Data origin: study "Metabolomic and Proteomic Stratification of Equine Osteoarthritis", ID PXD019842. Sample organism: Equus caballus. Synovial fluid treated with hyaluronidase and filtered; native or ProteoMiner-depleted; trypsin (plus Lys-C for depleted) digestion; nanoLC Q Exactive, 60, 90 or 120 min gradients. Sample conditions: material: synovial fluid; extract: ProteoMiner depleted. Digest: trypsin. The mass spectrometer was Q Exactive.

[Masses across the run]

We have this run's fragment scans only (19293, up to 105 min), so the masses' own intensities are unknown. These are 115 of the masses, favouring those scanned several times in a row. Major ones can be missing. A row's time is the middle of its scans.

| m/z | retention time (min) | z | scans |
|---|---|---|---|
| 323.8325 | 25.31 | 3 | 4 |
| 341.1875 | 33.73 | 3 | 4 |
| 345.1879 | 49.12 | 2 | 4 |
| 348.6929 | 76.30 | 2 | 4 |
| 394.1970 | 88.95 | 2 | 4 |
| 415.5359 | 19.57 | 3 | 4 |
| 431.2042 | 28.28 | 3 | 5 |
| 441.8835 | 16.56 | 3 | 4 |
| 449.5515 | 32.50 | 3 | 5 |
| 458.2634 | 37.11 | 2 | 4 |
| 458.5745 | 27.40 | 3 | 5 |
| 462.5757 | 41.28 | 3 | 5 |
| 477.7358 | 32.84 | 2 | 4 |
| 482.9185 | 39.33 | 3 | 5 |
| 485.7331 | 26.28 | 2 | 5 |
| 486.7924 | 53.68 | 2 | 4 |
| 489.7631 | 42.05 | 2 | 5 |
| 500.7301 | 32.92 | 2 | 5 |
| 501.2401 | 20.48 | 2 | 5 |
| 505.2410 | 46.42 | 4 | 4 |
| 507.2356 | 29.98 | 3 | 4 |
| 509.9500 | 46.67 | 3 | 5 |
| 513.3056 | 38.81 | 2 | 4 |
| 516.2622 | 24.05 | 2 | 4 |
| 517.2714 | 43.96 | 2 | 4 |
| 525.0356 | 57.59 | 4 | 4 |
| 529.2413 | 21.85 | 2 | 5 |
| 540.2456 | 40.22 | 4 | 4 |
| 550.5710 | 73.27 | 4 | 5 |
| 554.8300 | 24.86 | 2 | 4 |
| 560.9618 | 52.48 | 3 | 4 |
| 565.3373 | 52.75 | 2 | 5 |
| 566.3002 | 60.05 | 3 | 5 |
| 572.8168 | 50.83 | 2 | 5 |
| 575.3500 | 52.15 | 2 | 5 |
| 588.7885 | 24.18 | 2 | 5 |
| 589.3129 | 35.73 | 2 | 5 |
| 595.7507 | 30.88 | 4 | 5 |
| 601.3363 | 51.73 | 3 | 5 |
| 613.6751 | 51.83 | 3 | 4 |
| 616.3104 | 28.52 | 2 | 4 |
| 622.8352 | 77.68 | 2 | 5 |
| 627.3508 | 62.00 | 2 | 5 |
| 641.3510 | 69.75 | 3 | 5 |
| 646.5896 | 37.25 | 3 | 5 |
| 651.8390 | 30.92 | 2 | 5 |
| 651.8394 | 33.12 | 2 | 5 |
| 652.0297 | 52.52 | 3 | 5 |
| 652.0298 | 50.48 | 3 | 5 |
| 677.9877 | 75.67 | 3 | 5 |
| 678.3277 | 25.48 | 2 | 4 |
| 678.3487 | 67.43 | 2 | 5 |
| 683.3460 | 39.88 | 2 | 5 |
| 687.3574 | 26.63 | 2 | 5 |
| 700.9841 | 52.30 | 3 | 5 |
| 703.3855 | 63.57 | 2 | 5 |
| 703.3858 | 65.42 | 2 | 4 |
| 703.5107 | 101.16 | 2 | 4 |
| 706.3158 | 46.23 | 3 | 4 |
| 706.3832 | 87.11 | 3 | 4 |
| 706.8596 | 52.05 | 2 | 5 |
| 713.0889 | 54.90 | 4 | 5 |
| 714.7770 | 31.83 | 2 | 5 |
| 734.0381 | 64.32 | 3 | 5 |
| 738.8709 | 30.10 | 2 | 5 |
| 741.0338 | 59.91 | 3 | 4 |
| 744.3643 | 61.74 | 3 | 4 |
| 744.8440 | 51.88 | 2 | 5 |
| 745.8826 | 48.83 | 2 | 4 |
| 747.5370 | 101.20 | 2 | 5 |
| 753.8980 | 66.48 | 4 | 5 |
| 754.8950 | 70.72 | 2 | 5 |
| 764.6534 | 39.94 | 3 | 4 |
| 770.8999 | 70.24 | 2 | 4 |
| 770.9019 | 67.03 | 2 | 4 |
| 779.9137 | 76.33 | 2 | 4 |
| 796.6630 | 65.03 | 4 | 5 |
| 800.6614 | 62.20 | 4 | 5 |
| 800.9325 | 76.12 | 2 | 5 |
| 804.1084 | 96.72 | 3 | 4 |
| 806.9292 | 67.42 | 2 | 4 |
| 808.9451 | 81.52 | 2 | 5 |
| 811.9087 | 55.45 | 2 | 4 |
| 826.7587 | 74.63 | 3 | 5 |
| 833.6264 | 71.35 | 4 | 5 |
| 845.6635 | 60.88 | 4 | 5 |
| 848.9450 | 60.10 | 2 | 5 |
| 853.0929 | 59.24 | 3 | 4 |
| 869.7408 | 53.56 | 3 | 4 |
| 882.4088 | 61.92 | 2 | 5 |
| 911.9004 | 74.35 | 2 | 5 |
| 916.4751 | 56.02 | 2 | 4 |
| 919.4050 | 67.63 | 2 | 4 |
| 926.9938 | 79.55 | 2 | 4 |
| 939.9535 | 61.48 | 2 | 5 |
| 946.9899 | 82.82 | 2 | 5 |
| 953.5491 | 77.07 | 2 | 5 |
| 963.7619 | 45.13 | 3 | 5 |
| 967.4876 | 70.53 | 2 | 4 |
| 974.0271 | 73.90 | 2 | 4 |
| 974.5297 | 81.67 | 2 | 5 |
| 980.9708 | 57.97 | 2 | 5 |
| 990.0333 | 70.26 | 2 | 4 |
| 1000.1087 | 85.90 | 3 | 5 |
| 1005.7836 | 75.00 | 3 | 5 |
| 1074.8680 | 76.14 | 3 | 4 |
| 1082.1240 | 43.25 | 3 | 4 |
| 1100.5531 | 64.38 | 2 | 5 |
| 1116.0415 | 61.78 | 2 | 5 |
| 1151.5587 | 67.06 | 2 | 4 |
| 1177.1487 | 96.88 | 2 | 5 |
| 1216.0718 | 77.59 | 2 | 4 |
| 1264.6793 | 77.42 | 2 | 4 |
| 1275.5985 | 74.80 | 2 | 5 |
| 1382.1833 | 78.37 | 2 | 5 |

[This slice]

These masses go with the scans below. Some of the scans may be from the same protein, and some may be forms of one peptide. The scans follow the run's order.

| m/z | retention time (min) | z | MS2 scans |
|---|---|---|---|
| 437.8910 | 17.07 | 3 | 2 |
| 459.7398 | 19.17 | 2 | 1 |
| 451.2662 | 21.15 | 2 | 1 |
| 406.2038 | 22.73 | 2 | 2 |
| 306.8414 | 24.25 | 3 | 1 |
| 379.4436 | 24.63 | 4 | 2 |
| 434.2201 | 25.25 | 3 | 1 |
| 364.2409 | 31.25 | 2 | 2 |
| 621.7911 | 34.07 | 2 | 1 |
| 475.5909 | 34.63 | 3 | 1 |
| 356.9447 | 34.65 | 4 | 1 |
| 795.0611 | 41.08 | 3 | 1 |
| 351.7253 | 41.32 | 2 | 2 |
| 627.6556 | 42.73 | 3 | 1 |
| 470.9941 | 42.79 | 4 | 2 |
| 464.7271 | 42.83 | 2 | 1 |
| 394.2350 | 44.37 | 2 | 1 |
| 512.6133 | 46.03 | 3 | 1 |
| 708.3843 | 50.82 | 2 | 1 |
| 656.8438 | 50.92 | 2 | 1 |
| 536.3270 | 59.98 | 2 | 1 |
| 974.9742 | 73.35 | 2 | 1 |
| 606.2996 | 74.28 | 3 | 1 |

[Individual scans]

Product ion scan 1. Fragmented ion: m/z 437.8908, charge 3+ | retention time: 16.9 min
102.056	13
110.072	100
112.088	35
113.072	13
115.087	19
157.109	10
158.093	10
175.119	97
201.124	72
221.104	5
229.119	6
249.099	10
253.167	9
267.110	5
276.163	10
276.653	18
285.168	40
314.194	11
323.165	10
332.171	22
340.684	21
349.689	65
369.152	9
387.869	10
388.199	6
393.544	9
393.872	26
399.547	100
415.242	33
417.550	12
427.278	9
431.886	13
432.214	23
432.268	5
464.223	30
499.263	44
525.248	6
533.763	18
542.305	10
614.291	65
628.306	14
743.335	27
Ranked matches:
1) DLRNDEHTRR | near certain, 99%
Peaks accounted for:
102.056	13	E immonium
110.072	100	H immonium
112.088	35	R-NH3 immonium
113.072	13	none
115.087	19	none
157.109	10	y(1)-H2O
158.093	10	y(1)-NH3
175.119	97	y(1)
201.124	72	a(2)
221.104	5	none
229.119	6	b(2)
249.099	10	internal EH-H2O
253.167	9	none
267.110	5	internal EH
276.163	10	y(4)-H2O(2+)
276.653	18	y(4)-NH3(2+)
285.168	40	y(4)(2+)
314.194	11	y(2)-NH3
323.165	10	none
332.171	22	none
340.684	21	y(5)-H2O(2+)
349.689	65	y(5)(2+)
369.152	9	none
387.869	10	none
388.199	6	none
393.544	9	none
393.872	26	none
399.547	100	y(9)(3+)
415.242	33	y(3)-NH3
417.550	12	none
427.278	9	none
431.886	13	precursor-H2O(3+)
432.214	23	precursor-NH3(3+)
432.268	5	y(3)
464.223	30	y(7)(2+)
499.263	44	b(4)
525.248	6	none
533.763	18	y(8)-NH3(2+)
542.305	10	none
614.291	65	b(5)
628.306	14	none
743.335	27	b(6)

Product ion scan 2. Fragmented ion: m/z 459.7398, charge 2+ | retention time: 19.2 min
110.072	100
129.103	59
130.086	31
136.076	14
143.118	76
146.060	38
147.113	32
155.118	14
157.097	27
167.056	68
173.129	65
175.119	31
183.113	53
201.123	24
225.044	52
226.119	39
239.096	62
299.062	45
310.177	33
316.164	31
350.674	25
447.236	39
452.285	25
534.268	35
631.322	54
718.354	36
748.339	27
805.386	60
Ranked matches:
1) LSSPSHYK | near certain, 99%
Peaks accounted for:
110.072	100	H immonium
129.103	59	y(1)-H2O
130.086	31	y(1)-NH3
136.076	14	Y immonium
143.118	76	none
146.060	38	none
147.113	32	y(1)
155.118	14	none
157.097	27	none
167.056	68	none
173.129	65	a(2)
175.119	31	none
183.113	53	b(2)-H2O
201.123	24	b(2)
225.044	52	none
226.119	39	none
239.096	62	none
299.062	45	none
310.177	33	y(2)
316.164	31	y(5)(2+)
350.674	25	y(6)-H2O(2+)
447.236	39	y(3)
452.285	25	none
534.268	35	y(4)
631.322	54	y(5)
718.354	36	y(6)
748.339	27	none
805.386	60	y(7)

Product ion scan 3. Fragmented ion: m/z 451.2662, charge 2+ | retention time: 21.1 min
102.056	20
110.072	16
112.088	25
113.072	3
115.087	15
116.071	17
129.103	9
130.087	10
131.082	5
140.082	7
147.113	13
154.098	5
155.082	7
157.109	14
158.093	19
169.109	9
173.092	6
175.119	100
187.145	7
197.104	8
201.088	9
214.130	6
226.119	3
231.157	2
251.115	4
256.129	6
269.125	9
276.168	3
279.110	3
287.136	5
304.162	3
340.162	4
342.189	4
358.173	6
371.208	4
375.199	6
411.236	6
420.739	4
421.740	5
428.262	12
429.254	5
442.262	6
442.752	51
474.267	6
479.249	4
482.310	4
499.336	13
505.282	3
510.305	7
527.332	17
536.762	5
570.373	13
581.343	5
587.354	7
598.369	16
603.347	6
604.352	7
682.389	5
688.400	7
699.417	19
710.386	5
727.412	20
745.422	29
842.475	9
Ranked matches:
1) RGTLVAER | near certain, 99%
Peaks accounted for:
102.056	20	E immonium
110.072	16	none
112.088	25	R-NH3 immonium
113.072	3	none
115.087	15	none
116.071	17	none
129.103	9	none
130.087	10	none
131.082	5	none
140.082	7	none
147.113	13	none
154.098	5	none
155.082	7	none
157.109	14	y(1)-H2O
158.093	19	y(1)-NH3
169.109	9	none
173.092	6	internal AE-CO
175.119	100	y(1)
187.145	7	none
197.104	8	b(2)-NH3
201.088	9	internal AE
214.130	6	b(2)
226.119	3	none
231.157	2	none
251.115	4	none
256.129	6	none
269.125	9	none
276.168	3	none
279.110	3	none
287.136	5	y(2)-NH3
304.162	3	y(2)
340.162	4	none
342.189	4	none
358.173	6	y(3)-NH3
371.208	4	none
375.199	6	y(3)
411.236	6	b(4)-NH3
420.739	4	none
421.740	5	none
428.262	12	b(4)
429.254	5	none
442.262	6	precursor-H2O(2+)
442.752	51	precursor-NH3(2+)
474.267	6	y(4)
479.249	4	none
482.310	4	none
499.336	13	a(5)
505.282	3	none
510.305	7	b(5)-NH3
527.332	17	b(5)
536.762	5	none
570.373	13	a(6)
581.343	5	b(6)-NH3
587.354	7	y(5)
598.369	16	b(6)
603.347	6	none
604.352	7	none
682.389	5	none
688.400	7	y(6)
699.417	19	a(7)
710.386	5	b(7)-NH3
727.412	20	b(7)
745.422	29	y(7)
842.475	9	none

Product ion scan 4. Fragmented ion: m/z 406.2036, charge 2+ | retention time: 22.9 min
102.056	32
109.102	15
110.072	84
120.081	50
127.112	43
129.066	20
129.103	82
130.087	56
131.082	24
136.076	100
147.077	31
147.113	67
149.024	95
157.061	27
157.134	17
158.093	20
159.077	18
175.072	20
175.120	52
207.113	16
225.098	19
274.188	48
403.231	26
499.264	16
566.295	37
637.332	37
Ranked matches:
1) SSAYEVR | very likely, 95%
Peaks accounted for:
102.056	32	E immonium
109.102	15	none
110.072	84	none
120.081	50	none
127.112	43	none
129.066	20	none
129.103	82	none
130.087	56	none
131.082	24	none
136.076	100	Y immonium
147.077	31	a(2)
147.113	67	none
149.024	95	none
157.061	27	b(2)-H2O
157.134	17	none
158.093	20	y(1)-NH3
159.077	18	none
175.072	20	b(2)
175.120	52	y(1)
207.113	16	none
225.098	19	none
274.188	48	y(2)
403.231	26	y(3)
499.264	16	none
566.295	37	y(4)
637.332	37	y(5)

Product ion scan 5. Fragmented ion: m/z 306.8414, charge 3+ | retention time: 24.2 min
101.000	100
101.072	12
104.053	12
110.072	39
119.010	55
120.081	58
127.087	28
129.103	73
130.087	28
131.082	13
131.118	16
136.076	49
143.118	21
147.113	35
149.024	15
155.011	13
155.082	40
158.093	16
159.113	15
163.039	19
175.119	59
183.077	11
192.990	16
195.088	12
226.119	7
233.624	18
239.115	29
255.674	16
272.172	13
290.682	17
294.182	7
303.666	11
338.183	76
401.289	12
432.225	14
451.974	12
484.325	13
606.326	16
Ranked matches: unknown

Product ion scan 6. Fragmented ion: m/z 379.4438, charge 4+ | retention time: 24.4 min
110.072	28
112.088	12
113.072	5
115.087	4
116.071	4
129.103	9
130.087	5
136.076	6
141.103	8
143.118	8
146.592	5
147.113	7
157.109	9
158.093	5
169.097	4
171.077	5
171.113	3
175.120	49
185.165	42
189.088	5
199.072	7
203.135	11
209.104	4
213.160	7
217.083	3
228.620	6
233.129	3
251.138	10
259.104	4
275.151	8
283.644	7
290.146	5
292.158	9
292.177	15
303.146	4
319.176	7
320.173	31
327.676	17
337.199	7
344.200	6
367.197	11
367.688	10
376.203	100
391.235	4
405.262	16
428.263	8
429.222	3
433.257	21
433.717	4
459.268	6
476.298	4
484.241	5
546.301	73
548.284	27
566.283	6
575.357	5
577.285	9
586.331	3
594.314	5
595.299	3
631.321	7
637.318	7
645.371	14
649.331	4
Ranked matches:
1) RYIDTDPAHRDR | near certain, 99%
Peaks accounted for:
110.072	28	H immonium
112.088	12	R-NH3 immonium
113.072	5	none
115.087	4	none
116.071	4	none
129.103	9	none
130.087	5	none
136.076	6	Y immonium
141.103	8	internal PA-CO
143.118	8	none
146.592	5	none
147.113	7	none
157.109	9	y(1)-H2O
158.093	5	y(1)-NH3
169.097	4	internal PA
171.077	5	none
171.113	3	none
175.120	49	y(1)
185.165	42	none
189.088	5	internal DT-CO
199.072	7	internal DT-H2O
203.135	11	none
209.104	4	internal AH
213.160	7	none
217.083	3	internal DT
228.620	6	none
233.129	3	none
251.138	10	y(6)(3+)
259.104	4	none
275.151	8	none
283.644	7	y(4)-NH3(2+)
290.146	5	y(2)
292.158	9	y(4)(2+)
292.177	15	a(2)
303.146	4	b(2)-NH3
319.176	7	none
320.173	31	b(2)
327.676	17	y(5)(2+)
337.199	7	none
344.200	6	none
367.197	11	y(6)-H2O(2+)
367.688	10	y(6)-NH3(2+)
376.203	100	y(6)(2+)
391.235	4	none
405.262	16	a(3)
428.263	8	none
429.222	3	y(3)-NH3
433.257	21	b(3)
433.717	4	y(7)(2+)
459.268	6	none
476.298	4	none
484.241	5	y(8)(2+)
546.301	73	none
548.284	27	b(4)
566.283	6	y(4)-NH3
575.357	5	none
577.285	9	internal PAHRD
586.331	3	none
594.314	5	none
595.299	3	none
631.321	7	b(5)-H2O
637.318	7	y(5)-NH3
645.371	14	none
649.331	4	b(5)

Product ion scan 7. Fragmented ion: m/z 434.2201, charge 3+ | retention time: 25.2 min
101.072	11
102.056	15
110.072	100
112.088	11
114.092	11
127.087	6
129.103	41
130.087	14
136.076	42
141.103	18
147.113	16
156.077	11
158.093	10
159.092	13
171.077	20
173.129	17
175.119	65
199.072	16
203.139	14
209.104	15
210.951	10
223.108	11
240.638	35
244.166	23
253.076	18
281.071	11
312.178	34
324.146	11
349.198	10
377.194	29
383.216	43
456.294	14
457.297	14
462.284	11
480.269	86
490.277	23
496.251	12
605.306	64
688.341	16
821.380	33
Ranked matches:
1) (+57.02)-RYIDTDPAHR | likely, 65%
Peaks accounted for:
101.072	11	none
102.056	15	none
110.072	100	H immonium
112.088	11	R-NH3 immonium
114.092	11	none
127.087	6	none
129.103	41	none
130.087	14	none
136.076	42	Y immonium
141.103	18	none
147.113	16	none
156.077	11	none
158.093	10	y(1)-NH3
159.092	13	none
171.077	20	none
173.129	17	none
175.119	65	y(1)
199.072	16	none
203.139	14	none
209.104	15	internal AH
210.951	10	none
223.108	11	none
240.638	35	y(4)(2+)
244.166	23	none
253.076	18	none
281.071	11	none
312.178	34	y(2)
324.146	11	none
349.198	10	a(2)
377.194	29	b(2)
383.216	43	y(3)
456.294	14	none
457.297	14	none
462.284	11	a(3)
480.269	86	y(4)
490.277	23	b(3)
496.251	12	none
605.306	64	b(4)
688.341	16	b(5)-H2O
821.380	33	b(6)

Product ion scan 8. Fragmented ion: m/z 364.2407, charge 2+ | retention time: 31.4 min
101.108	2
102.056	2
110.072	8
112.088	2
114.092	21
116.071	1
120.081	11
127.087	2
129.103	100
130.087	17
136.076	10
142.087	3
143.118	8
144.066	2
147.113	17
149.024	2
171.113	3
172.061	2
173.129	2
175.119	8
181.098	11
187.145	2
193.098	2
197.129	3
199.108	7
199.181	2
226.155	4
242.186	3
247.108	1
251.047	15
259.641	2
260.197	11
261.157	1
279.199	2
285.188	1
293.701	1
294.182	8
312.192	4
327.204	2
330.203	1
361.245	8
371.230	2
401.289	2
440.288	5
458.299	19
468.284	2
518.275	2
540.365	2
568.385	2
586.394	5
Ranked matches:
1) AVVPTLK | very likely, 95%
Peaks accounted for:
101.108	2	K immonium
102.056	2	none
110.072	8	none
112.088	2	none
114.092	21	none
116.071	1	none
120.081	11	none
127.087	2	none
129.103	100	y(1)-H2O
130.087	17	y(1)-NH3
136.076	10	none
142.087	3	none
143.118	8	a(2)
144.066	2	none
147.113	17	y(1)
149.024	2	none
171.113	3	b(2)
172.061	2	none
173.129	2	none
175.119	8	none
181.098	11	none
187.145	2	none
193.098	2	none
197.129	3	none
199.108	7	none
199.181	2	none
226.155	4	none
242.186	3	a(3)
247.108	1	none
251.047	15	none
259.641	2	none
260.197	11	y(2)
261.157	1	none
279.199	2	none
285.188	1	none
293.701	1	none
294.182	8	internal PTL-H2O
312.192	4	internal PTL
327.204	2	none
330.203	1	none
361.245	8	y(3)
371.230	2	none
401.289	2	none
440.288	5	y(4)-H2O
458.299	19	y(4)
468.284	2	b(5)
518.275	2	none
540.365	2	none
568.385	2	none
586.394	5	none

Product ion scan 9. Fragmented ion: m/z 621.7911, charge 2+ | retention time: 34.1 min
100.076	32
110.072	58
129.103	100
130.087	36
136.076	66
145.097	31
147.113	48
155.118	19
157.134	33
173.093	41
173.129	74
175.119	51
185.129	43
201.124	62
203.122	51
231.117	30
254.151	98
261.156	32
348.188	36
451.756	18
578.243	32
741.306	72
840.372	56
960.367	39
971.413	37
Ranked matches:
1) ATVMVYDDSNK | near certain, 99%
Peaks accounted for:
100.076	32	none
110.072	58	none
129.103	100	y(1)-H2O
130.087	36	y(1)-NH3
136.076	66	Y immonium
145.097	31	a(2)
147.113	48	y(1)
155.118	19	none
157.134	33	none
173.093	41	b(2)
173.129	74	internal TV-CO
175.119	51	none
185.129	43	none
201.124	62	internal TV
203.122	51	internal VM-CO
231.117	30	internal VM
254.151	98	b(3)-H2O
261.156	32	y(2)
348.188	36	y(3)
451.756	18	none
578.243	32	y(5)
741.306	72	y(6)
840.372	56	y(7)
960.367	39	none
971.413	37	y(8)

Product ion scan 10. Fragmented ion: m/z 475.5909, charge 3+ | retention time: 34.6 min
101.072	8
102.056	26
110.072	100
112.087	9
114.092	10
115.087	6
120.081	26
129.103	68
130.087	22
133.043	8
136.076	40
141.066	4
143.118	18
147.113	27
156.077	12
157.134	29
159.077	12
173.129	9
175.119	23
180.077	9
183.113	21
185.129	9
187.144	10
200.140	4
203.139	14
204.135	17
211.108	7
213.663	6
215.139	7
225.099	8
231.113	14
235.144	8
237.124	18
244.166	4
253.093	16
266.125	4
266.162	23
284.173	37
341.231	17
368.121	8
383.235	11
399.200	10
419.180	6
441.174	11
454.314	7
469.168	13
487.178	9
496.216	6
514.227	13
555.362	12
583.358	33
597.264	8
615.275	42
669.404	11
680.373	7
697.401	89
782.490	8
Ranked matches:
1) ALRLENITDDHK | near certain, 99%
Peaks accounted for:
101.072	8	none
102.056	26	E immonium
110.072	100	H immonium
112.087	9	R-NH3 immonium
114.092	10	none
115.087	6	none
120.081	26	none
129.103	68	y(1)-H2O
130.087	22	y(1)-NH3
133.043	8	none
136.076	40	none
141.066	4	none
143.118	18	none
147.113	27	y(1)
156.077	12	none
157.134	29	a(2)
159.077	12	none
173.129	9	none
175.119	23	none
180.077	9	none
183.113	21	none
185.129	9	b(2)
187.144	10	internal IT-CO
200.140	4	none
203.139	14	none
204.135	17	none
211.108	7	none
213.663	6	none
215.139	7	internal IT
225.099	8	internal DH-CO
231.113	14	none
235.144	8	none
237.124	18	none
244.166	4	none
253.093	16	internal DH
266.125	4	none
266.162	23	y(2)-H2O
284.173	37	y(2)
341.231	17	b(3)
368.121	8	internal DDH
383.235	11	none
399.200	10	y(3)
419.180	6	none
441.174	11	none
454.314	7	b(4)
469.168	13	internal TDDH
487.178	9	none
496.216	6	y(4)-H2O
514.227	13	y(4)
555.362	12	a(5)
583.358	33	b(5)
597.264	8	y(5)-H2O
615.275	42	y(5)
669.404	11	a(6)
680.373	7	b(6)-NH3
697.401	89	b(6)
782.490	8	none

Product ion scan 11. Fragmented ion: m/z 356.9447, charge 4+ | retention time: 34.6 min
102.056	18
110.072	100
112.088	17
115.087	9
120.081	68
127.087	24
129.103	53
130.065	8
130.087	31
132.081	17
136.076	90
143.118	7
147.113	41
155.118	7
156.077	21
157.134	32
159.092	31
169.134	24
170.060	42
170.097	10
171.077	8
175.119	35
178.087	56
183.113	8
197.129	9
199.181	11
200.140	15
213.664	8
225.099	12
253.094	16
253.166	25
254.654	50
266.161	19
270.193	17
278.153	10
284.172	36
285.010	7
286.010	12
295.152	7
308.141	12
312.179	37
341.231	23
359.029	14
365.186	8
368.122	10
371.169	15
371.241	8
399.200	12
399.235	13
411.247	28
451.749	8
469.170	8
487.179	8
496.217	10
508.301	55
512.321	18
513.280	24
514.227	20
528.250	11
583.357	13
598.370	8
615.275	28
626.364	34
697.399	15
Same neutral mass as scan 10, in a different charge state and at about the same time. Recurring here: scan 10's b(3), b(5), b(6), y(1), y(2), y(3), y(4) and y(5).
Ranked matches:
1) ALRLENITDDHK | near certain, 99%
Peaks accounted for:
102.056	18	E immonium
110.072	100	H immonium
112.088	17	R-NH3 immonium
115.087	9	none
120.081	68	none
127.087	24	none
129.103	53	y(1)-H2O
130.065	8	none
130.087	31	y(1)-NH3
132.081	17	none
136.076	90	none
143.118	7	none
147.113	41	y(1)
155.118	7	none
156.077	21	none
157.134	32	a(2)
159.092	31	none
169.134	24	none
170.060	42	none
170.097	10	none
171.077	8	none
175.119	35	none
178.087	56	none
183.113	8	none
197.129	9	none
199.181	11	none
200.140	15	none
213.664	8	none
225.099	12	none
253.094	16	none
253.166	25	none
254.654	50	none
266.161	19	y(2)-H2O
270.193	17	none
278.153	10	none
284.172	36	y(2)
285.010	7	none
286.010	12	none
295.152	7	none
308.141	12	y(5)(2+)
312.179	37	none
341.231	23	b(3)
359.029	14	none
365.186	8	none
368.122	10	internal DDH
371.169	15	none
371.241	8	none
399.200	12	y(3)
399.235	13	internal RLE
411.247	28	none
451.749	8	none
469.170	8	internal TDDH
487.179	8	none
496.217	10	y(4)-H2O
508.301	55	none
512.321	18	internal LRLE
513.280	24	internal RLEN
514.227	20	y(4)
528.250	11	none
583.357	13	b(5)
598.370	8	none
615.275	28	y(5)
626.364	34	none
697.399	15	b(6)

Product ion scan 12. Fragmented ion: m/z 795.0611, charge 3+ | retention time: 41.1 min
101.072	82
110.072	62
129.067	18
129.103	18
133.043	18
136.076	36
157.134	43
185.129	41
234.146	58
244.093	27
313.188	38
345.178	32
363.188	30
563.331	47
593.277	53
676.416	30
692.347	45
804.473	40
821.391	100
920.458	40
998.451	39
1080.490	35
Ranked matches:
1) LAQIHIQQQDQC(+57.02)VEVTEESK | near certain, 99%
Peaks accounted for:
101.072	82	Q immonium
110.072	62	H immonium
129.067	18	none
129.103	18	y(1)-H2O
133.043	18	C(cam) immonium
136.076	36	none
157.134	43	a(2)
185.129	41	b(2)
234.146	58	y(2)
244.093	27	internal QD
313.188	38	b(3)
345.178	32	y(3)-H2O
363.188	30	y(3)
563.331	47	b(5)
593.277	53	y(5)
676.416	30	b(6)
692.347	45	y(6)
804.473	40	b(7)
821.391	100	y(7)
920.458	40	y(8)
998.451	39	none
1080.490	35	y(9)

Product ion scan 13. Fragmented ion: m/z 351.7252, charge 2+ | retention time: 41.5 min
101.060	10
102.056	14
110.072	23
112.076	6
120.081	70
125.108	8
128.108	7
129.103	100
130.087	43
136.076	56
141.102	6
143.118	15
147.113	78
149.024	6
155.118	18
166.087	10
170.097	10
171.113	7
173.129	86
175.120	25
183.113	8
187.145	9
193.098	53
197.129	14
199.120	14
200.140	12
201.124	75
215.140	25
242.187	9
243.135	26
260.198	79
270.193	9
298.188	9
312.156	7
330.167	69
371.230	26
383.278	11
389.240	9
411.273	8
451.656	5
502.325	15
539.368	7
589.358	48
Ranked matches: no reliable match

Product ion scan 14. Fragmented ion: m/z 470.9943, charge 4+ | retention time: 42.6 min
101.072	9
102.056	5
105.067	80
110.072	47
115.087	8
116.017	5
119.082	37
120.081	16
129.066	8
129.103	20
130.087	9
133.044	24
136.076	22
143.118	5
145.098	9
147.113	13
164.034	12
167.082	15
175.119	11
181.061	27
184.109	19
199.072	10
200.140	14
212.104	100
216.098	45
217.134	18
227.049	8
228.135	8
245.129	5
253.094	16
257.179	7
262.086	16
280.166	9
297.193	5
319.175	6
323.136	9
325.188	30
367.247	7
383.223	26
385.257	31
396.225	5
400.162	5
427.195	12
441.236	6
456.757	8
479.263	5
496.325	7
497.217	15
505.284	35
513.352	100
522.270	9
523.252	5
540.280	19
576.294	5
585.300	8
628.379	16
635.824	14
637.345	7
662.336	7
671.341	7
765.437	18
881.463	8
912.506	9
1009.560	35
Ranked matches:
1) SQPNLATC(+57.02)PFHDPLRK | near certain, 99%
Peaks accounted for:
101.072	9	Q immonium
102.056	5	none
105.067	80	none
110.072	47	H immonium
115.087	8	none
116.017	5	none
119.082	37	none
120.081	16	F immonium
129.066	8	none
129.103	20	y(1)-H2O
130.087	9	y(1)-NH3
133.044	24	C(cam) immonium
136.076	22	none
143.118	5	none
145.098	9	none
147.113	13	y(1)
164.034	12	none
167.082	15	none
175.119	11	none
181.061	27	none
184.109	19	internal PN-CO
199.072	10	b(2)-NH3
200.140	14	y(3)-NH3(2+)
212.104	100	internal PN
216.098	45	b(2)
217.134	18	internal PF-CO
227.049	8	none
228.135	8	internal NL
245.129	5	internal PF
253.094	16	internal HD
257.179	7	y(4)(2+)
262.086	16	internal TC(+57.02)
280.166	9	none
297.193	5	none
319.175	6	none
323.136	9	none
325.188	30	internal PNL
367.247	7	internal PLR
383.223	26	y(6)(2+)
385.257	31	none
396.225	5	internal PNLA
400.162	5	internal FHD
427.195	12	b(4)
441.236	6	none
456.757	8	y(7)(2+)
479.263	5	none
496.325	7	y(4)-NH3
497.217	15	internal PFHD
505.284	35	y(8)(2+)
513.352	100	y(4)
522.270	9	b(5)-H2O
523.252	5	b(5)-NH3
540.280	19	b(5)
576.294	5	y(9)-H2O(2+)
585.300	8	y(9)(2+)
628.379	16	y(5)
635.824	14	y(10)(2+)
637.345	7	none
662.336	7	y(11)-H2O(2+)
671.341	7	y(11)(2+)
765.437	18	y(6)
881.463	8	none
912.506	9	y(7)
1009.560	35	y(8)

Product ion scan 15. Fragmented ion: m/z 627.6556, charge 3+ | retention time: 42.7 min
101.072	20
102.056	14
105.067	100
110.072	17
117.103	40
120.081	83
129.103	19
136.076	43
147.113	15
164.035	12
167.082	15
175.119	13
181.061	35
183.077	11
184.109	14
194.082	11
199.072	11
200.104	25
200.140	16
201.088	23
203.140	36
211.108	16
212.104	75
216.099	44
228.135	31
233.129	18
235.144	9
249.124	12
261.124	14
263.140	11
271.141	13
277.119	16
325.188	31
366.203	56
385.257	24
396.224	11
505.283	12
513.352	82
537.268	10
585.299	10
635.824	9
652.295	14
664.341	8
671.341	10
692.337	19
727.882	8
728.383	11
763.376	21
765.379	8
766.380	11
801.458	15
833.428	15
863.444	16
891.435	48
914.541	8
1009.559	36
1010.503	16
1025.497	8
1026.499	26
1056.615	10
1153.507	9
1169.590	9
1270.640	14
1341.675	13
The same neutral mass as scan 14, in a different charge state and at about the same time. Shared peaks include that scan's b(2), y(1), y(4), y(8), y(8)(2+), y(9)(2+), y(10)(2+) and y(11)(2+).
Ranked matches:
1) SQPNLATC(+57.02)PFHDPLRK | near certain, 99%
Peaks accounted for:
101.072	20	Q immonium
102.056	14	none
105.067	100	none
110.072	17	H immonium
117.103	40	none
120.081	83	F immonium
129.103	19	y(1)-H2O
136.076	43	none
147.113	15	y(1)
164.035	12	none
167.082	15	none
175.119	13	none
181.061	35	none
183.077	11	none
184.109	14	none
194.082	11	none
199.072	11	b(2)-NH3
200.104	25	none
200.140	16	y(3)-NH3(2+)
201.088	23	none
203.140	36	none
211.108	16	none
212.104	75	none
216.099	44	b(2)
228.135	31	none
233.129	18	none
235.144	9	none
249.124	12	none
261.124	14	none
263.140	11	none
271.141	13	none
277.119	16	none
325.188	31	internal PNL
366.203	56	none
385.257	24	none
396.224	11	internal PNLA
505.283	12	y(8)(2+)
513.352	82	y(4)
537.268	10	none
585.299	10	y(9)(2+)
635.824	9	y(10)(2+)
652.295	14	none
664.341	8	none
671.341	10	y(11)(2+)
692.337	19	none
727.882	8	y(12)(2+)
728.383	11	y(12)(2+) isotope
763.376	21	none
765.379	8	none
766.380	11	none
801.458	15	none
833.428	15	y(14)(2+)
863.444	16	none
891.435	48	none
914.541	8	none
1009.559	36	y(8)
1010.503	16	none
1025.497	8	none
1026.499	26	none
1056.615	10	none
1153.507	9	none
1169.590	9	y(9)
1270.640	14	y(10)
1341.675	13	y(11)

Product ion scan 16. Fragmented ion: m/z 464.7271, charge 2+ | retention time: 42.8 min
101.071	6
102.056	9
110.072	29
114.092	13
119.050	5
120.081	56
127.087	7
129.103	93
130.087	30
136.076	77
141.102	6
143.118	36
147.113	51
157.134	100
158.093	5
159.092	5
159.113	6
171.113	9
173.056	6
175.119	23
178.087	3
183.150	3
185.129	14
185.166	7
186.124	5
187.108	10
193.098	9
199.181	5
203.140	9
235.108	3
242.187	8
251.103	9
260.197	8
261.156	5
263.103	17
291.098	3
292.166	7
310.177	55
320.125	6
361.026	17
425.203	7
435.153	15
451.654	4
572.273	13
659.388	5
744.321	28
Ranked matches:
1) ALGDFDYK | very likely, 90%
Peaks accounted for:
101.071	6	none
102.056	9	none
110.072	29	none
114.092	13	none
119.050	5	none
120.081	56	F immonium
127.087	7	none
129.103	93	y(1)-H2O
130.087	30	y(1)-NH3
136.076	77	Y immonium
141.102	6	none
143.118	36	internal LG-CO
147.113	51	y(1)
157.134	100	a(2)
158.093	5	none
159.092	5	none
159.113	6	none
171.113	9	internal LG
173.056	6	internal GD
175.119	23	none
178.087	3	none
183.150	3	none
185.129	14	b(2)
185.166	7	none
186.124	5	none
187.108	10	none
193.098	9	none
199.181	5	none
203.140	9	none
235.108	3	internal DF-CO
242.187	8	none
251.103	9	none
260.197	8	none
261.156	5	none
263.103	17	internal DF
291.098	3	none
292.166	7	y(2)-H2O
310.177	55	y(2)
320.125	6	internal GDF
361.026	17	none
425.203	7	y(3)
435.153	15	internal GDFD
451.654	4	none
572.273	13	y(4)
659.388	5	none
744.321	28	y(6)

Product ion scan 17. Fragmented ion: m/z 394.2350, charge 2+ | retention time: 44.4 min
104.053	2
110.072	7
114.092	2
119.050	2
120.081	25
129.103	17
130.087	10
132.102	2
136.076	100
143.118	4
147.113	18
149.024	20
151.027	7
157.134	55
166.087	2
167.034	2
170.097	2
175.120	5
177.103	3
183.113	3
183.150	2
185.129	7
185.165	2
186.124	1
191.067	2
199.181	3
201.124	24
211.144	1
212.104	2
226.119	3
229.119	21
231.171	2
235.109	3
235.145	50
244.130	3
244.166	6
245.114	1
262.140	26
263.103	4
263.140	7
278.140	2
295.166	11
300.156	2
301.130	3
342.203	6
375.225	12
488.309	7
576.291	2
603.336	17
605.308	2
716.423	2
Ranked matches:
1) ALDLLDK | very likely, 95%
Peaks accounted for:
104.053	2	none
110.072	7	none
114.092	2	none
119.050	2	none
120.081	25	none
129.103	17	y(1)-H2O
130.087	10	y(1)-NH3
132.102	2	none
136.076	100	none
143.118	4	none
147.113	18	y(1)
149.024	20	none
151.027	7	none
157.134	55	a(2)
166.087	2	none
167.034	2	none
170.097	2	none
175.120	5	none
177.103	3	none
183.113	3	none
183.150	2	none
185.129	7	b(2)
185.165	2	none
186.124	1	none
191.067	2	none
199.181	3	none
201.124	24	none
211.144	1	none
212.104	2	none
226.119	3	none
229.119	21	none
231.171	2	none
235.109	3	none
235.145	50	none
244.130	3	y(2)-H2O
244.166	6	none
245.114	1	y(2)-NH3
262.140	26	y(2)
263.103	4	none
263.140	7	none
278.140	2	none
295.166	11	none
300.156	2	b(3)
301.130	3	none
342.203	6	internal LDL
375.225	12	y(3)
488.309	7	y(4)
576.291	2	none
603.336	17	y(5)
605.308	2	none
716.423	2	y(6)

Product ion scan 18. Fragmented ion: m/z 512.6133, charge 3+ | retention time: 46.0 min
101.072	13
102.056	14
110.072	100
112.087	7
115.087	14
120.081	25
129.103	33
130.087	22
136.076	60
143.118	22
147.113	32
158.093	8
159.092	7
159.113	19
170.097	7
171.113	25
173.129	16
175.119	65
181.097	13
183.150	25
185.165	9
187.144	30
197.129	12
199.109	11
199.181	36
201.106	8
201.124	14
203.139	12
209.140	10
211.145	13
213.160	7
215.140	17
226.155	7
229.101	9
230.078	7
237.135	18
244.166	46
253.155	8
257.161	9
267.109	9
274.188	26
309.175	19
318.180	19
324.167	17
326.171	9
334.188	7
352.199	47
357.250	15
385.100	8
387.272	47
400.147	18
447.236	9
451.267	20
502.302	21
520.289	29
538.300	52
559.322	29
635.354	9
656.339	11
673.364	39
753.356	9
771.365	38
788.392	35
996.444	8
Ranked matches:
1) TLHVSPLDNGDLVR | near certain, 99%
Peaks accounted for:
101.072	13	none
102.056	14	none
110.072	100	H immonium
112.087	7	R-NH3 immonium
115.087	14	none
120.081	25	none
129.103	33	none
130.087	22	none
136.076	60	none
143.118	22	none
147.113	32	none
158.093	8	y(1)-NH3
159.092	7	none
159.113	19	none
170.097	7	none
171.113	25	none
173.129	16	none
175.119	65	y(1)
181.097	13	none
183.150	25	internal PL-CO
185.165	9	internal LV-CO
187.144	30	a(2)
197.129	12	b(2)-H2O
199.109	11	none
199.181	36	none
201.106	8	none
201.124	14	none
203.139	12	none
209.140	10	internal HV-CO
211.145	13	internal PL
213.160	7	internal LV
215.140	17	b(2)
226.155	7	none
229.101	9	none
230.078	7	internal DN
237.135	18	internal HV
244.166	46	none
253.155	8	none
257.161	9	y(2)-NH3
267.109	9	none
274.188	26	y(2)
309.175	19	b(6)-H2O(2+)
318.180	19	b(6)(2+)
324.167	17	internal HVS
326.171	9	internal PLD
334.188	7	b(3)-H2O
352.199	47	b(3)
357.250	15	none
385.100	8	none
387.272	47	y(3)
400.147	18	none
447.236	9	none
451.267	20	b(4)
502.302	21	y(4)
520.289	29	b(5)-H2O
538.300	52	b(5)
559.322	29	y(5)
635.354	9	b(6)
656.339	11	y(6)-NH3
673.364	39	y(6)
753.356	9	none
771.365	38	y(7)-NH3
788.392	35	y(7)
996.444	8	none

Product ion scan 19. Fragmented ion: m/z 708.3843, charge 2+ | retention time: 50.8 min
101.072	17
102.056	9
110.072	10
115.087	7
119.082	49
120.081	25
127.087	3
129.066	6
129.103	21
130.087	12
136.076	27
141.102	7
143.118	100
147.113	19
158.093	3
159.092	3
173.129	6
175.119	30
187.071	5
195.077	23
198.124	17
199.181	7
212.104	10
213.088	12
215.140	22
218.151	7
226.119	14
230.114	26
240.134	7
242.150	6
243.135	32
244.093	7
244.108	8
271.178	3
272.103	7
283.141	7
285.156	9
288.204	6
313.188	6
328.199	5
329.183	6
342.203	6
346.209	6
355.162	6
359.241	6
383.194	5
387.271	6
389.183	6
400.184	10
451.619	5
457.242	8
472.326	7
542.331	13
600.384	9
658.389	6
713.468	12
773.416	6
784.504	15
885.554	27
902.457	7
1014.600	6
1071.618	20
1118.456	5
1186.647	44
Ranked matches:
1) TQDGETALQLAIR | near certain, 99%
Peaks accounted for:
101.072	17	Q immonium
102.056	9	E immonium
110.072	10	none
115.087	7	none
119.082	49	none
120.081	25	none
127.087	3	none
129.066	6	none
129.103	21	none
130.087	12	none
136.076	27	none
141.102	7	none
143.118	100	none
147.113	19	none
158.093	3	y(1)-NH3
159.092	3	none
173.129	6	none
175.119	30	y(1)
187.071	5	none
195.077	23	none
198.124	17	none
199.181	7	none
212.104	10	b(2)-H2O
213.088	12	b(2)-NH3
215.140	22	none
218.151	7	none
226.119	14	none
230.114	26	b(2)
240.134	7	none
242.150	6	none
243.135	32	none
244.093	7	none
244.108	8	none
271.178	3	y(2)-NH3
272.103	7	none
283.141	7	none
285.156	9	none
288.204	6	y(2)
313.188	6	internal ALQ
328.199	5	none
329.183	6	none
342.203	6	none
346.209	6	none
355.162	6	none
359.241	6	y(3)
383.194	5	none
387.271	6	none
389.183	6	none
400.184	10	none
451.619	5	none
457.242	8	none
472.326	7	y(4)
542.331	13	none
600.384	9	y(5)
658.389	6	none
713.468	12	y(6)
773.416	6	none
784.504	15	y(7)
885.554	27	y(8)
902.457	7	none
1014.600	6	y(9)
1071.618	20	y(10)
1118.456	5	none
1186.647	44	y(11)

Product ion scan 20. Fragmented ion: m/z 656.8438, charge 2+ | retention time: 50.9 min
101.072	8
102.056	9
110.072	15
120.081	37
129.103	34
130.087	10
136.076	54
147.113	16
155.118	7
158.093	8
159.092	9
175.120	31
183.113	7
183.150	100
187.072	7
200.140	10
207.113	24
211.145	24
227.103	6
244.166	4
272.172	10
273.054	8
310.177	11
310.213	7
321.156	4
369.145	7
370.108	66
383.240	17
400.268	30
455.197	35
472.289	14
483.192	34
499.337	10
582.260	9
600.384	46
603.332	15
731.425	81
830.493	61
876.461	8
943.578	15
Ranked matches:
1) C(+39.99)EPIVMTVPRK | likely, 75%
Peaks accounted for:
101.072	8	none
102.056	9	E immonium
110.072	15	none
120.081	37	none
129.103	34	y(1)-H2O
130.087	10	y(1)-NH3
136.076	54	none
147.113	16	y(1)
155.118	7	none
158.093	8	none
159.092	9	none
175.120	31	none
183.113	7	none
183.150	100	internal PI-CO
187.072	7	none
200.140	10	none
207.113	24	none
211.145	24	internal PI
227.103	6	internal EP
244.166	4	none
272.172	10	none
273.054	8	b(2)
310.177	11	none
310.213	7	internal PIV
321.156	4	none
369.145	7	none
370.108	66	b(3)
383.240	17	y(3)-NH3
400.268	30	y(3)
455.197	35	a(4)
472.289	14	y(8)(2+)
483.192	34	b(4)
499.337	10	y(4)
582.260	9	b(5)
600.384	46	y(5)
603.332	15	none
731.425	81	y(6)
830.493	61	y(7)
876.461	8	none
943.578	15	y(8)

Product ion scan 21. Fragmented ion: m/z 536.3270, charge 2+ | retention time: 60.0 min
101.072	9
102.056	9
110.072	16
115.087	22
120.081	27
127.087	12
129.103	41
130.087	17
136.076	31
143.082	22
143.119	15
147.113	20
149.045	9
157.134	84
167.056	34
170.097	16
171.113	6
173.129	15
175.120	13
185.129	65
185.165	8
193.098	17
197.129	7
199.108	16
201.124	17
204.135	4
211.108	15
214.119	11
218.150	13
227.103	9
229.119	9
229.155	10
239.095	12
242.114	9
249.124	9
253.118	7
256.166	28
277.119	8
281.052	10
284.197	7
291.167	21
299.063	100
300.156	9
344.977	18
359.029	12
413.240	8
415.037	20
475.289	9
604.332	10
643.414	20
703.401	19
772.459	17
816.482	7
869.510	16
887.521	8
Ranked matches:
1) ALAIVEALSGK | near certain, 99%
Peaks accounted for:
101.072	9	none
102.056	9	E immonium
110.072	16	none
115.087	22	none
120.081	27	none
127.087	12	none
129.103	41	y(1)-H2O
130.087	17	y(1)-NH3
136.076	31	none
143.082	22	none
143.119	15	none
147.113	20	y(1)
149.045	9	none
157.134	84	a(2)
167.056	34	none
170.097	16	none
171.113	6	none
173.129	15	none
175.120	13	none
185.129	65	b(2)
185.165	8	none
193.098	17	none
197.129	7	none
199.108	16	none
201.124	17	none
204.135	4	y(2)
211.108	15	none
214.119	11	none
218.150	13	none
227.103	9	none
229.119	9	none
229.155	10	none
239.095	12	none
242.114	9	none
249.124	9	none
253.118	7	none
256.166	28	b(3)
277.119	8	none
281.052	10	none
284.197	7	internal AIV
291.167	21	y(3)
299.063	100	none
300.156	9	internal VEA
344.977	18	none
359.029	12	none
413.240	8	internal AIVE
415.037	20	none
475.289	9	y(5)
604.332	10	y(6)
643.414	20	none
703.401	19	y(7)
772.459	17	none
816.482	7	y(8)
869.510	16	y(9)-H2O
887.521	8	y(9)

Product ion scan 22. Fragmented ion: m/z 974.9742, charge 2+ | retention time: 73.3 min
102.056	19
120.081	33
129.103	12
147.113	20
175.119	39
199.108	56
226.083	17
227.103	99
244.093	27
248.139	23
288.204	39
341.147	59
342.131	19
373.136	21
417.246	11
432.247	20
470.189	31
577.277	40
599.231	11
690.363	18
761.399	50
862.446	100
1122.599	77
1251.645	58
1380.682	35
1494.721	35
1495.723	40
Ranked matches:
1) IDPENEEFLTALC(+57.02)ELR | near certain, 99%
Peaks accounted for:
102.056	19	E immonium
120.081	33	F immonium
129.103	12	none
147.113	20	none
175.119	39	y(1)
199.108	56	internal PE-CO
226.083	17	internal EN-H2O
227.103	99	internal PE
244.093	27	internal EN
248.139	23	none
288.204	39	y(2)
341.147	59	internal PEN
342.131	19	internal DPE
373.136	21	internal ENE
417.246	11	y(3)
432.247	20	none
470.189	31	internal PENE
577.277	40	y(4)
599.231	11	internal PENEE
690.363	18	y(5)
761.399	50	y(6)
862.446	100	y(7)
1122.599	77	y(9)
1251.645	58	y(10)
1380.682	35	y(11)
1494.721	35	y(12)
1495.723	40	y(12) isotope

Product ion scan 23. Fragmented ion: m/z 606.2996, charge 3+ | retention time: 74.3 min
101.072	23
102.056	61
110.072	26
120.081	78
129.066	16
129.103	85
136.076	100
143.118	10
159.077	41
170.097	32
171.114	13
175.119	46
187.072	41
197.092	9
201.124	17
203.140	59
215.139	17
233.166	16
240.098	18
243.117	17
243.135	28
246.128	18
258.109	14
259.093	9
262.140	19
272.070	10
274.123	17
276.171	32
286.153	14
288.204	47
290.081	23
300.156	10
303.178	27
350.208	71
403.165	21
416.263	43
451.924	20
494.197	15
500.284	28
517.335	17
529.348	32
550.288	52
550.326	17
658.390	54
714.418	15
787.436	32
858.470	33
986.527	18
Ranked matches:
1) DALEC(+57.02)LEQAEEIIQR | near certain, 99%
Peaks accounted for:
101.072	23	Q immonium
102.056	61	E immonium
110.072	26	none
120.081	78	none
129.066	16	none
129.103	85	none
136.076	100	none
143.118	10	none
159.077	41	a(2)
170.097	32	none
171.114	13	none
175.119	46	y(1)
187.072	41	b(2)
197.092	9	none
201.124	17	none
203.140	59	none
215.139	17	none
233.166	16	none
240.098	18	none
243.117	17	none
243.135	28	none
246.128	18	none
258.109	14	none
259.093	9	none
262.140	19	none
272.070	10	none
274.123	17	none
276.171	32	none
286.153	14	y(2)-NH3
288.204	47	none
290.081	23	none
300.156	10	b(3)
303.178	27	y(2)
350.208	71	none
403.165	21	internal LEC(+57.02)
416.263	43	y(3)
451.924	20	none
494.197	15	none
500.284	28	none
517.335	17	none
529.348	32	y(4)
550.288	52	none
550.326	17	none
658.390	54	y(5)
714.418	15	none
787.436	32	y(6)
858.470	33	y(7)
986.527	18	y(8)

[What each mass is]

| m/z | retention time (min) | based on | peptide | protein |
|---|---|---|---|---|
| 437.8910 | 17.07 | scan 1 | DLRNDEHTRR | RHOA |
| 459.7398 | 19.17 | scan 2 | LSSPSHYK | IFIT5 |
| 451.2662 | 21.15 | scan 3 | RGTLVAER | CORO1B |
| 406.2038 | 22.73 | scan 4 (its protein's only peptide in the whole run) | SSAYEVR | ISG15 (rests on one peptide) |
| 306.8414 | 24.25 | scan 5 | unknown | - |
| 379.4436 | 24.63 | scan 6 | RYIDTDPAHRDR | GSN |
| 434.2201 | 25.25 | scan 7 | (+57.02)-RYIDTDPAHR (uncertain) | GSN, if the peptide is right |
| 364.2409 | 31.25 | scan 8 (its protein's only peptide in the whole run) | AVVPTLK | ARHGEF5 (rests on one peptide) |
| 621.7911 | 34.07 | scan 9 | ATVMVYDDSNK | VASP |
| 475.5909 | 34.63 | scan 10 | ALRLENITDDHK | IFIT5 |
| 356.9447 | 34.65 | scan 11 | ALRLENITDDHK | IFIT5 |
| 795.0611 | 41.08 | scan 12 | LAQIHIQQQDQC(+57.02)VEVTEESK | DCTN3 |
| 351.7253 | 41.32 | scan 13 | unknown | - |
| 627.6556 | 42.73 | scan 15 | SQPNLATC(+57.02)PFHDPLRK | CST3 |
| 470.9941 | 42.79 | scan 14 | SQPNLATC(+57.02)PFHDPLRK | CST3 |
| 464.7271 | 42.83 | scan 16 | ALGDFDYK | PPM1A |
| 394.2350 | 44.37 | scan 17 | ALDLLDK | MAPK1 |
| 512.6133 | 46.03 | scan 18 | TLHVSPLDNGDLVR | PTPN6 |
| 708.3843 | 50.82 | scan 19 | TQDGETALQLAIR | ANKFY1 |
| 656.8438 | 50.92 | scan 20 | C(+39.99)EPIVMTVPRK (uncertain) | CORO1B, if the peptide is right |
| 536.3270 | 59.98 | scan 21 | ALAIVEALSGK | PARK7 |
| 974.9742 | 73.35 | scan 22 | IDPENEEFLTALC(+57.02)ELR | IFIT5 |
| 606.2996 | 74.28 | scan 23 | DALEC(+57.02)LEQAEEIIQR | IFIT5 |

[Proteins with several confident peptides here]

- Scans 2, 10, 11, 22 and 23: 4 peptides of Interferon induced protein with tetratricopeptide repeats 5 (IFIT5, A0A9L0TSZ4). These scans cover residues 124-138, 182-189, 419-430 and 519-534 of its 537 residues.